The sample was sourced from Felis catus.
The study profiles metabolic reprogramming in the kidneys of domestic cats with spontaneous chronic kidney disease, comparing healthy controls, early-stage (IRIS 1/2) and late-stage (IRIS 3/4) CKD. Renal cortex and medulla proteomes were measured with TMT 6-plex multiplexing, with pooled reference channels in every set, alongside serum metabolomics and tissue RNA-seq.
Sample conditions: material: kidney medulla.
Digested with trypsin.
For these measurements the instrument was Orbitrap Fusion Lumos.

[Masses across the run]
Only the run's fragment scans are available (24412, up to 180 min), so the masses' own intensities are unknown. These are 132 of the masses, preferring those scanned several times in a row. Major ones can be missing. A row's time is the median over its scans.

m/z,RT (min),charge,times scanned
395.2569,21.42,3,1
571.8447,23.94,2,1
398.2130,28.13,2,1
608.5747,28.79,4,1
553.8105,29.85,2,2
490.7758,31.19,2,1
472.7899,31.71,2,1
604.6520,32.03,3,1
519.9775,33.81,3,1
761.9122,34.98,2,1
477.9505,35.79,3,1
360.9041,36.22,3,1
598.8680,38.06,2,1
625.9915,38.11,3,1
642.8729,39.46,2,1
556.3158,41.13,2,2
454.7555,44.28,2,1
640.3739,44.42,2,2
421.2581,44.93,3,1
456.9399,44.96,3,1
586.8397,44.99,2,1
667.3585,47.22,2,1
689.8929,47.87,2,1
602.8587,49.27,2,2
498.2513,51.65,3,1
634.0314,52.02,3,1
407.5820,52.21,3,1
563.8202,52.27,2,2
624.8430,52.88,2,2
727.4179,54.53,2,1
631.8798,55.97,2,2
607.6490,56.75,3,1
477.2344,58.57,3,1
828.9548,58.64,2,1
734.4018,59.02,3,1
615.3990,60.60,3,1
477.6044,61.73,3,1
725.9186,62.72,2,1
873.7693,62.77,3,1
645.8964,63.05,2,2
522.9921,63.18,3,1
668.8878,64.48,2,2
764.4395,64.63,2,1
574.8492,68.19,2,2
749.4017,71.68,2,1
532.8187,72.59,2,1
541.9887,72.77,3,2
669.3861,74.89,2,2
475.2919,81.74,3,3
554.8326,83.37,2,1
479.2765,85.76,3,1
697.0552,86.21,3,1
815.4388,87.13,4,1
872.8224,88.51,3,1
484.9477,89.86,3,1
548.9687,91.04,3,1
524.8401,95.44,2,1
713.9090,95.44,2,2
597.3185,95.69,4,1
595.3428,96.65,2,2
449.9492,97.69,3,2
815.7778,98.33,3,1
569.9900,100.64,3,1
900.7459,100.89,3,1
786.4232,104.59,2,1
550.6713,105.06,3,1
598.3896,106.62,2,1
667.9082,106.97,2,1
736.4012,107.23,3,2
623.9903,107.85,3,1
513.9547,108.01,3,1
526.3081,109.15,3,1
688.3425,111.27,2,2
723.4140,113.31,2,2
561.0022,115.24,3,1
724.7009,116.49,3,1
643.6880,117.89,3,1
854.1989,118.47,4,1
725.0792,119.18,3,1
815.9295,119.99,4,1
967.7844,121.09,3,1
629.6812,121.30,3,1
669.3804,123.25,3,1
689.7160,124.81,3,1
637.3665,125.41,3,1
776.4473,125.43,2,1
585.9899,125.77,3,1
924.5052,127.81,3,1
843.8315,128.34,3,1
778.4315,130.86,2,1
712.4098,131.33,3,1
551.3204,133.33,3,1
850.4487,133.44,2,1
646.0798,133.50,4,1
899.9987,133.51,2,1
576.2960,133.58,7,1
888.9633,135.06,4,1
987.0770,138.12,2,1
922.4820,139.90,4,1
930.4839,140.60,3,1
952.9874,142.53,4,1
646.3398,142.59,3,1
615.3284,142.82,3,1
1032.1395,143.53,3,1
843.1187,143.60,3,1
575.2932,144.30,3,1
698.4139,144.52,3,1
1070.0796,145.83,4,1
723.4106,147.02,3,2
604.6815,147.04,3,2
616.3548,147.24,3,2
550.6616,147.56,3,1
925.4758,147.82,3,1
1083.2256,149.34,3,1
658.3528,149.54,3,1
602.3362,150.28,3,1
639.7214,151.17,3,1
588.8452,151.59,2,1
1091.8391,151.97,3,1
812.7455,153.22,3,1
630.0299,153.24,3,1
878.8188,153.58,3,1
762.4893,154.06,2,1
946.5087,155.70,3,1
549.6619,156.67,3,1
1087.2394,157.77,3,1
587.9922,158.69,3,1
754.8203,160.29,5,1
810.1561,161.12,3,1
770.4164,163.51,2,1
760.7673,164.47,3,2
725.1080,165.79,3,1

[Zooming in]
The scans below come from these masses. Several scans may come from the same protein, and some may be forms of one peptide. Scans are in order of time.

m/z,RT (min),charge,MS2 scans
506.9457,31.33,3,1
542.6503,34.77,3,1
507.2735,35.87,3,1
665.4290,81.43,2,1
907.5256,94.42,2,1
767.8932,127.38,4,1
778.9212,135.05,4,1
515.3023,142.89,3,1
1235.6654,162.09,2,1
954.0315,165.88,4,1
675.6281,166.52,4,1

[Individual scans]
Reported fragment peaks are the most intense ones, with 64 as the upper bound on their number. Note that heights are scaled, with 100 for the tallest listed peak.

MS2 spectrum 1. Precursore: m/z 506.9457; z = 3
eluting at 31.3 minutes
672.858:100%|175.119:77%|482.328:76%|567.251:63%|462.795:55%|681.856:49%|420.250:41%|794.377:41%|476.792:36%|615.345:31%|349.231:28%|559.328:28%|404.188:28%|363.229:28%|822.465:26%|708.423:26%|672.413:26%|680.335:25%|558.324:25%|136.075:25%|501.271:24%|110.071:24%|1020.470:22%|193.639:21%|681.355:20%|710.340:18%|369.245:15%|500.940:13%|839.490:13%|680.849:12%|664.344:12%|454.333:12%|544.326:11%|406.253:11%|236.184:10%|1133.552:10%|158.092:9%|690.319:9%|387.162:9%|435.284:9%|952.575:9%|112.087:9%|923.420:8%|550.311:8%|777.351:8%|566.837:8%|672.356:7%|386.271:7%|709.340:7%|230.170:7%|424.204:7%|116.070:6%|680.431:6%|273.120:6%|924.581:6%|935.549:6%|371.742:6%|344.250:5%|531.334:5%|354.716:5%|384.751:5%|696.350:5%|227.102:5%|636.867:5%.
Peak assignments: 175.119: y1 +R, 404.188: y3 +ND, 567.251: y4 +Y, 680.335: y5 +L, 794.377: y6 +N, 923.420: y7 +E, 1020.470: y8 +P, 1133.552: y9 +L, 386.271: b1 +[+229.1629]-R, 193.639: b1++, 363.229: b4++ +LPE, 839.490: b5 +N, 420.250: b5++, 952.575: b6 +L, 476.792: b6++, 558.324: b7++ +Y, 615.345: b8++ +N, 672.858: b9++ +D, 158.092: y1-NH3, 273.120: y2-NH3, 387.162: y3-NH3, 777.351: y6-NH3, 482.328: b2-NH3, 708.423: b4-NH3, 354.716: b4-NH3++, 822.465: b5-NH3, 935.549: b6-NH3, 664.344: b9-NH3++, 924.581: a6, 500.940: parent-H2O+++, 501.271: parent-NH3+++, 227.102: internal PE, 112.087: imm R-NH3, 136.075: imm Y, 230.170: intact tag
Likeliest peptide: [+229.1629]-RLPENLYNDR 0.99
From: Cytochrome b-c1 complex subunit 7 (UQCRB, A0ABI7YQP3)

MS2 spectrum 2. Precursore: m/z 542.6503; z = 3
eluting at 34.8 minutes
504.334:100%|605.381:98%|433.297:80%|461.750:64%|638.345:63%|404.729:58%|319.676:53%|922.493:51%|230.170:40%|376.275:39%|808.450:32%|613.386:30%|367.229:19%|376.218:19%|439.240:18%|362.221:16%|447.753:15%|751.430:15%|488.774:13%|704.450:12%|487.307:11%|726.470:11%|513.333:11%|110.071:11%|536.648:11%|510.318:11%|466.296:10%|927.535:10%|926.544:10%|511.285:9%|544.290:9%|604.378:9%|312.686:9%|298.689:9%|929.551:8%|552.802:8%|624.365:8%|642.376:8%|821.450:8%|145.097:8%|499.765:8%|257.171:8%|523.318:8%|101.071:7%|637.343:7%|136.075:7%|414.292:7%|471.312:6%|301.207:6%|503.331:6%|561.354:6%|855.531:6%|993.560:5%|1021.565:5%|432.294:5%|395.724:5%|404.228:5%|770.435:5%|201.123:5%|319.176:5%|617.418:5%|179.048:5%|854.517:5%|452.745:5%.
Peak assignments: 376.275: y1 +K[+229.1629], 433.297: y2 +G, 504.334: y3 +A, 605.381: y4 +T, 704.450: y5 +V, 367.229: b1 +[+229.1629]-H, 466.296: b2 +V, 523.318: b3 +G, 638.345: b4 +D, 319.676: b4++, 751.430: b5 +L, 376.218: b5++, 808.450: b6 +G, 404.729: b6++, 922.493: b7 +N, 461.750: b7++, 1021.565: b8 +V, 511.285: b8++, 487.307: y3-NH3, 395.724: b6-H2O++, 452.745: b7-H2O++, 552.802: b9-H2O++, 993.560: a8, 536.648: parent-H2O+++, 201.123: internal VT, 110.071: imm H, 230.170: intact tag
Likeliest peptide: [+229.1629]-HVGDLGNVTAGK[+229.1629] 0.99
From: Superoxide dismutase [Cu-Zn] (A0ABI7XFM9)
Looks chimeric with: [+229.1629]-ALQALQQEHK[+229.1629], 3+, precursor 541.99. Ions: 414.292: b2, 513.333: y2, 613.386: b4, 642.376: y3, 726.470: b5, 770.435: y4

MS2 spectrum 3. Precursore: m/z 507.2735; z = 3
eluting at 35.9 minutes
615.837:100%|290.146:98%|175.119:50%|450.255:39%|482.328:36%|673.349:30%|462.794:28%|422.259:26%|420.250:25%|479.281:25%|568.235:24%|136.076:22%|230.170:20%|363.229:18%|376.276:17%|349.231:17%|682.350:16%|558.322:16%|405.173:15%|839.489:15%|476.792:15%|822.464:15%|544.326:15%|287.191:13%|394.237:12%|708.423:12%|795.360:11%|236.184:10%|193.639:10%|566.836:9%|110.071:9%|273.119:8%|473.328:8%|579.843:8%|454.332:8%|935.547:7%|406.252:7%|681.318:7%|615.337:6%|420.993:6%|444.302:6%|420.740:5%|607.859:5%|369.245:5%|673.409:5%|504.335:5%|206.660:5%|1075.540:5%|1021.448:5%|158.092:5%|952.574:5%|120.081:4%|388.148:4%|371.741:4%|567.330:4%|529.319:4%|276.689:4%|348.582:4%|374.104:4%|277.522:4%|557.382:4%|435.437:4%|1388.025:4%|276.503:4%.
Relative to scan 1, this peptide measures about 0.98 Da heavier. The peaks in common include that scan's b1++, b4++, b5, b5++, b6, b6++, b7++ and y1. Shifted by that mass, divided by the ion's charge: scan 1's b8++ to 615.837, b9++ to 673.349, y3 to 405.173, y4 to 568.235, y5 to 681.318.
Peak assignments: 175.119: y1 +R, 290.146: y2 +D, 405.173: y3 +N[+0.9840], 568.235: y4 +Y, 681.318: y5 +L, 795.360: y6 +N, 1021.448: y8 +PE, 193.639: b1++ +[+229.1629]-R, 363.229: b4++ +LPE, 839.489: b5 +N, 420.250: b5++, 952.574: b6 +L, 476.792: b6++, 558.322: b7++ +Y, 615.837: b8++ +N[+0.9840], 673.349: b9++ +D, 158.092: y1-NH3, 273.119: y2-NH3, 388.148: y3-NH3, 482.328: b2-NH3, 708.423: b4-NH3, 822.464: b5-NH3, 935.547: b6-NH3, 136.076: imm Y, 230.170: intact tag
Likeliest peptide: [+229.1629]-RLPENLYN[+0.9840]DR 0.99
From: Cytochrome b-c1 complex subunit 7 (UQCRB, A0ABI7YQP3)

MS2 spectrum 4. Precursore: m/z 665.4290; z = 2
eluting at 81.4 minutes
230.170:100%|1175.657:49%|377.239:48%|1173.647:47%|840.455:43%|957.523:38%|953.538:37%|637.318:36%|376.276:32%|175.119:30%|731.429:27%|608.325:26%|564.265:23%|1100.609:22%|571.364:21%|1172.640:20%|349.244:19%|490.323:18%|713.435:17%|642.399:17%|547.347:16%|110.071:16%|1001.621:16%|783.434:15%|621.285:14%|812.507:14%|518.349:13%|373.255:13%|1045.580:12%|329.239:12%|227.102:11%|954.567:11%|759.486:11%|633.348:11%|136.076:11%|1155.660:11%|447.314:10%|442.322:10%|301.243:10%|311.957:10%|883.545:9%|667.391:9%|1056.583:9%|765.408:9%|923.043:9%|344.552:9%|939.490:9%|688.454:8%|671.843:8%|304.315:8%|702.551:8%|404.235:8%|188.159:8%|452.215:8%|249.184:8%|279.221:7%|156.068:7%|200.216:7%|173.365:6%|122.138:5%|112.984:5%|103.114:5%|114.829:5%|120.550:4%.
Peak assignments: 376.276: y1 +K[+229.1629], 447.314: y2 +A, 518.349: y3 +A, 688.454: y5 +AV, 759.486: y6 +A, 1001.621: y8 +LE, 329.239: b1 +[+229.1629]-V, 442.322: b2 +L, 571.364: b3 +E, 642.399: b4 +A, 713.435: b5 +A, 812.507: b6 +V, 883.545: b7 +A, 301.243: a1, 230.170: intact tag
Likeliest peptide: [+229.1629]-VLEAAVAAK[+229.1629] 0.99
From: Translation initiation factor eIF2B subunit alpha (A0ABI7ZM17)

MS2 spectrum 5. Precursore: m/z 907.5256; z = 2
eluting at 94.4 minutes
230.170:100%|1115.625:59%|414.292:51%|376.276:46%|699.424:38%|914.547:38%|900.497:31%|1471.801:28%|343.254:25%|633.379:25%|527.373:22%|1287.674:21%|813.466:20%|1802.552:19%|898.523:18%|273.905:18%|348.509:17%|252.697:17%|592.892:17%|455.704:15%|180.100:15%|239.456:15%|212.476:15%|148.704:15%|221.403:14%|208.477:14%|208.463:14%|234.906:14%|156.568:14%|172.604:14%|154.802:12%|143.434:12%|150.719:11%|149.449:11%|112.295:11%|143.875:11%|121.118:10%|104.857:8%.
Peak assignments: 376.276: y1 +K[+229.1629], 633.379: y3 +QE, 914.547: y6 +PAL, 1115.625: y8 +NS, 1287.674: y10 +GD, 1471.801: y12 +AL, 343.254: b1 +[+229.1629]-L, 414.292: b2 +A, 527.373: b3 +L, 699.424: b5 +GD, 813.466: b6 +N, 900.497: b7 +S, 898.523: parent-H2O++, 230.170: intact tag
Likeliest peptide: [+229.1629]-LALGDNSPALQEK[+229.1629] 0.99
From: Aspartate aminotransferase (GOT1, A0ABI7YEG4)

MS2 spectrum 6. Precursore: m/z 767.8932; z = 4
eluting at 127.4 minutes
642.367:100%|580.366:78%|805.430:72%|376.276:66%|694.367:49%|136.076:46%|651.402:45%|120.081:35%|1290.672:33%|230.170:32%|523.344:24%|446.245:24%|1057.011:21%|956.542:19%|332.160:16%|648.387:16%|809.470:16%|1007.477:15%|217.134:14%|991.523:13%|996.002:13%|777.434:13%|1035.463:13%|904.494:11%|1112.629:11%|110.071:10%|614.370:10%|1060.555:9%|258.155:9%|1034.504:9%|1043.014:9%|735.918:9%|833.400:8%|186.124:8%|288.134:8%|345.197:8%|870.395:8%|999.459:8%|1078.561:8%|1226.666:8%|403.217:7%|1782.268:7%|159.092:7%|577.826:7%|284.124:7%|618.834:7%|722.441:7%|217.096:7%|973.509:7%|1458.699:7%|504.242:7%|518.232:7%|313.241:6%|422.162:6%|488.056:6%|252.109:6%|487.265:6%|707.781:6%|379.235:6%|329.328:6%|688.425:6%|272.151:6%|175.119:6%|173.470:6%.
Peak assignments: 376.276: y1 +K[+229.1629], 523.344: y2 +F, 580.366: y3 +G, 651.402: y4 +A, 722.441: y5 +A, 809.470: y6 +S, 956.542: y7 +F, 1112.629: y9 +GV, 1226.666: y10 +N, 996.002: y16++, 345.197: b1 +[+229.1629]-D, 446.245: b2 +T, 642.367: b4 +PV, 805.430: b5 +Y, 904.494: b6 +V, 991.523: b7 +S, 1078.561: b8 +S, 1007.477: b16++, 1057.011: b17++ +V, 1060.555: b8-H2O, 614.370: a4, 777.434: a5, 252.109: internal NH, 288.134: internal TW, 110.071: imm H, 120.081: imm F, 136.076: imm Y, 159.092: imm W, 230.170: intact tag
Likeliest peptide: [+229.1629]-DTPVYVSSPTWENHNGVFSAAGFK[+229.1629] 0.99
From: Aspartate aminotransferase (GOT1, A0ABI7YEG4)

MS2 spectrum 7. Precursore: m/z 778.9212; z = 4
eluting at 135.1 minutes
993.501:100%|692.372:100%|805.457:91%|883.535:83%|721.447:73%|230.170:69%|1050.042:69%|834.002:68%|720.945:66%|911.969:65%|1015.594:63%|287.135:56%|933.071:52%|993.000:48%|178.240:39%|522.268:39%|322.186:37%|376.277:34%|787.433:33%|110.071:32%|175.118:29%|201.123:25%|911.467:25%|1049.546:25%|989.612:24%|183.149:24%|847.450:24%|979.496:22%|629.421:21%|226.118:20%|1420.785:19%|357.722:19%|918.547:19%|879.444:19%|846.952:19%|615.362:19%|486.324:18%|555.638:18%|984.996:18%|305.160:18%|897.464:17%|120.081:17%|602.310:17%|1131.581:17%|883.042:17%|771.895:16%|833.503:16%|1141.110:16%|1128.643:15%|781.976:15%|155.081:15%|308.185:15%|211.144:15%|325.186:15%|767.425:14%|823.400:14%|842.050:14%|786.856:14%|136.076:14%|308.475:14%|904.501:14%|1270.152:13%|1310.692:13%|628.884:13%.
Peak assignments: 175.118: y1 +R, 322.186: y2 +F, 226.118: y3++ +E, 522.268: y4 +A, 692.372: y6 +GL, 805.457: y7 +L, 918.547: y8 +I, 1015.594: y9 +P, 1420.785: y12 +EYL, 357.722: b4++, 846.952: b13++, 911.467: b14++ +E, 993.000: b15++ +Y, 1049.546: b16++ +L, 305.160: y2-NH3, 1310.692: b10-H2O, 201.123: a2, 615.362: internal EQK[+229.1629], 110.071: imm H, 120.081: imm F, 136.076: imm Y, 230.170: intact tag, 847.450: b13++ iso1, 993.501: b15++ iso1
Likeliest peptide: VEQK[+229.1629]IANDNSLNHEYLPILGLAEFR 0.99
From: Aspartate aminotransferase (GOT1, A0ABI7YEG4)

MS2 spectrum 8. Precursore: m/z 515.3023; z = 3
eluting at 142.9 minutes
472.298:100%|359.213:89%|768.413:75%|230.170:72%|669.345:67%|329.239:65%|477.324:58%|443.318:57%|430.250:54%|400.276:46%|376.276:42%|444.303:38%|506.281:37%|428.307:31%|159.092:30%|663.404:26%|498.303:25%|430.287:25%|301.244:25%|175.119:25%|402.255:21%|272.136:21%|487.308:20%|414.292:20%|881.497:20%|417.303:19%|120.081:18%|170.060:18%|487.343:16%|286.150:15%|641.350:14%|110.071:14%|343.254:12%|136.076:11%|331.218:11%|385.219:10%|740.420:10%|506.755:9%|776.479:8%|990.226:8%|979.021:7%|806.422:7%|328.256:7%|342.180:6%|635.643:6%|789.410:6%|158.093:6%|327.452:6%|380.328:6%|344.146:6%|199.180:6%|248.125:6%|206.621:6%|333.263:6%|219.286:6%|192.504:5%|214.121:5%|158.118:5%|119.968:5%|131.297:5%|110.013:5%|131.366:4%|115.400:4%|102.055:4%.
Peak assignments: 376.276: y1 +K[+229.1629], 477.324: y2 +T, 663.404: y3 +W, 359.213: b1 +[+229.1629]-E, 506.281: b2 +F, 669.345: b3 +Y, 768.413: b4 +V, 881.497: b5 +L, 331.218: a1, 641.350: a3, 740.420: a4, 102.055: imm E, 120.081: imm F, 136.076: imm Y, 159.092: imm W, 230.170: intact tag
Likeliest peptide: [+229.1629]-EFYVLWTK[+229.1629] 0.99
From: Calpain-2 catalytic subunit (CAPN2, A0ABI7WJN4)

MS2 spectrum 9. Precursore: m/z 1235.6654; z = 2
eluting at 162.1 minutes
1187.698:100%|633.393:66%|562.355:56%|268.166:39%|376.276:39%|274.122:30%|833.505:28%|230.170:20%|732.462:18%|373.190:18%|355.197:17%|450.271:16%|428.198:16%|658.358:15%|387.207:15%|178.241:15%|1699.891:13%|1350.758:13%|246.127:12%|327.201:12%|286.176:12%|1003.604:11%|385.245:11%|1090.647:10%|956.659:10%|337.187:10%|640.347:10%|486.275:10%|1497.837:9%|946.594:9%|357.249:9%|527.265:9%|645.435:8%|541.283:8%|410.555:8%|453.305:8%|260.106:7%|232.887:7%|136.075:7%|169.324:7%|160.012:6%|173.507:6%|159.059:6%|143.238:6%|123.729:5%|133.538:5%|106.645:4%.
Peak assignments: 376.276: y1 +K[+229.1629], 562.355: y2 +W, 633.393: y3 +A, 732.462: y4 +V, 833.505: y5 +T, 946.594: y6 +L, 1090.647: y8 +SG, 1187.698: y9 +P, 1350.758: y10 +Y, 1497.837: y11 +F, 1699.891: y13 +SD, 286.176: b3 +ATL, 385.245: b4 +V, 658.358: b6 +C[+57.0215]L, 268.166: b3-H2O, 527.265: b5-H2O, 640.347: b6-H2O, 357.249: a4, 246.127: internal C[+57.0215]L-CO, 260.106: internal VC[+57.0215], 274.122: internal C[+57.0215]L, 355.197: internal PSGL, 373.190: internal LVC[+57.0215], 387.207: internal C[+57.0215]LI, 486.275: internal LVC[+57.0215]L, 136.075: imm Y, 230.170: intact tag
Likeliest peptide: ATLVC[+57.0215]LISDFYPSGLTVAWK[+229.1629] 0.99
From: Ig-like domain-containing protein (A0ABI7XR57)

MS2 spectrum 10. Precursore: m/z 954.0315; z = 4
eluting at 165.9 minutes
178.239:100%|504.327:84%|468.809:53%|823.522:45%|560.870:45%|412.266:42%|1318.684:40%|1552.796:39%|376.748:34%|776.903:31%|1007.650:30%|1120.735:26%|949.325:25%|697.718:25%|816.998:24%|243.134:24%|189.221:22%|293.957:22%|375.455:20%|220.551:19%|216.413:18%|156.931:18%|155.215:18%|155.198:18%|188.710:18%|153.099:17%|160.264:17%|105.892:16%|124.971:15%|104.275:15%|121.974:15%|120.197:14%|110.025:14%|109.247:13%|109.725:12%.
Peak assignments: 1318.684: y12, 1552.796: y14 +PH, 776.903: y14++, 823.522: b7, 1007.650: b9 +LA, 1120.735: b10 +L
Likeliest peptide: [+229.1629]-VLGPGVALALLEAQAATGAIVDPHSLETLSVDEAVR with an M+1 precursor 0.60; else other 0.40
From: Epiplakin 1 (EPPK1, A0ABI7VST6), if the peptide is right

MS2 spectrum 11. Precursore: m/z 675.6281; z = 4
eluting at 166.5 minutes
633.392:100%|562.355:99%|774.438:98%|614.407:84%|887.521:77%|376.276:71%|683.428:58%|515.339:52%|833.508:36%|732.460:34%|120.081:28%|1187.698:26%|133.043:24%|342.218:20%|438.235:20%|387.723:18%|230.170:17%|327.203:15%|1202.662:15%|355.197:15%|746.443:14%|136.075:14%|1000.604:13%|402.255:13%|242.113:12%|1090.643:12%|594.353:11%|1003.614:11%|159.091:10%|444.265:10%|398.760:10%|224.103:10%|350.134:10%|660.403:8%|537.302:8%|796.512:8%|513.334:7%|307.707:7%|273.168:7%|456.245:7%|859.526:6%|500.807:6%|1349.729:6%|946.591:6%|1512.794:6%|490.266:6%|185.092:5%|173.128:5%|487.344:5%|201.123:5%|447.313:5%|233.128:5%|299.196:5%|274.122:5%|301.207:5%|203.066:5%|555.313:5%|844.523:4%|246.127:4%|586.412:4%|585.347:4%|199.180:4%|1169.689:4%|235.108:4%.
Relative to scan 9, this peptide measures about 229.17 Da heavier. Recurring here: scan 9's y1, y2, y3, y4, y5, y6, y8 and y9. Shifted by that mass: scan 9's b3 to 515.339, b4 to 614.407, b6 to 887.521.
Peak assignments: 376.276: y1 +K[+229.1629], 562.355: y2 +W, 633.392: y3 +A, 732.460: y4 +V, 833.508: y5 +T, 946.591: y6 +L, 1003.614: y7 +G, 1090.643: y8 +S, 1187.698: y9 +P, 594.353: y9++, 301.207: b1 +[+229.1629]-A, 402.255: b2 +T, 515.339: b3 +L, 614.407: b4 +V, 774.438: b5 +C[+57.0215], 887.521: b6 +L, 1000.604: b7 +I, 1202.662: b9 +SD, 1349.729: b10 +F, 1512.794: b11 +Y, 273.168: y2-NH3++, 1169.689: y9-H2O, 585.347: y9-H2O++, 487.344: a3, 586.412: a4, 746.443: a5, 859.526: a6, 173.128: internal IS-CO, 185.092: internal PS, 201.123: internal IS, 203.066: internal SD, 224.103: internal PSG-H2O, 242.113: internal PSG, 246.127: internal C[+57.0215]L-CO, 274.122: internal C[+57.0215]L, 350.134: internal SDF, 355.197: internal PSGL, 456.245: internal PSGLT, 555.313: internal PSGLTV, 120.081: imm F, 133.043: imm C(cam), 136.075: imm Y, 159.091: imm W, 230.170: intact tag
Likeliest peptide: [+229.1629]-ATLVC[+57.0215]LISDFYPSGLTVAWK[+229.1629] 0.99
From: Ig-like domain-containing protein (A0ABI7XR57)

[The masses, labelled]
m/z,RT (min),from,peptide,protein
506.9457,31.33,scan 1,[+229.1629]-RLPENLYNDR,UQCRB
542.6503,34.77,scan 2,[+229.1629]-HVGDLGNVTAGK[+229.1629],Superoxide dismutase [Cu-Zn] (A0ABI7XFM9)
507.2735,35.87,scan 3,[+229.1629]-RLPENLYN[+0.9840]DR,UQCRB
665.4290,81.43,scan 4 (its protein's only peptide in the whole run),[+229.1629]-VLEAAVAAK[+229.1629],Translation initiation factor eIF2B subunit alpha (A0ABI7ZM17) (rests on one peptide)
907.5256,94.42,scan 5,[+229.1629]-LALGDNSPALQEK[+229.1629],GOT1
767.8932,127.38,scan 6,[+229.1629]-DTPVYVSSPTWENHNGVFSAAGFK[+229.1629],GOT1
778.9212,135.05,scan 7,VEQK[+229.1629]IANDNSLNHEYLPILGLAEFR,GOT1
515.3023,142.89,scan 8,[+229.1629]-EFYVLWTK[+229.1629],CAPN2
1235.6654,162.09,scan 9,ATLVC[+57.0215]LISDFYPSGLTVAWK[+229.1629],Ig-like domain-containing protein (A0ABI7XR57)
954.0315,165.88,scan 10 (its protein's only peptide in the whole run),[+229.1629]-VLGPGVALALLEAQAATGAIVDPHSLETLSVDEAVR with an M+1 precursor (uncertain),"EPPK1, if the peptide is right (rests on one peptide)"
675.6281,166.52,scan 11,[+229.1629]-ATLVC[+57.0215]LISDFYPSGLTVAWK[+229.1629],Ig-like domain-containing protein (A0ABI7XR57)

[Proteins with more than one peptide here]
- Scans 5, 6 and 7: 3 peptides of Aspartate aminotransferase (GOT1, A0ABI7YEG4). These scans cover residues 57-81, 87-99 and 131-154 of its 413 residues.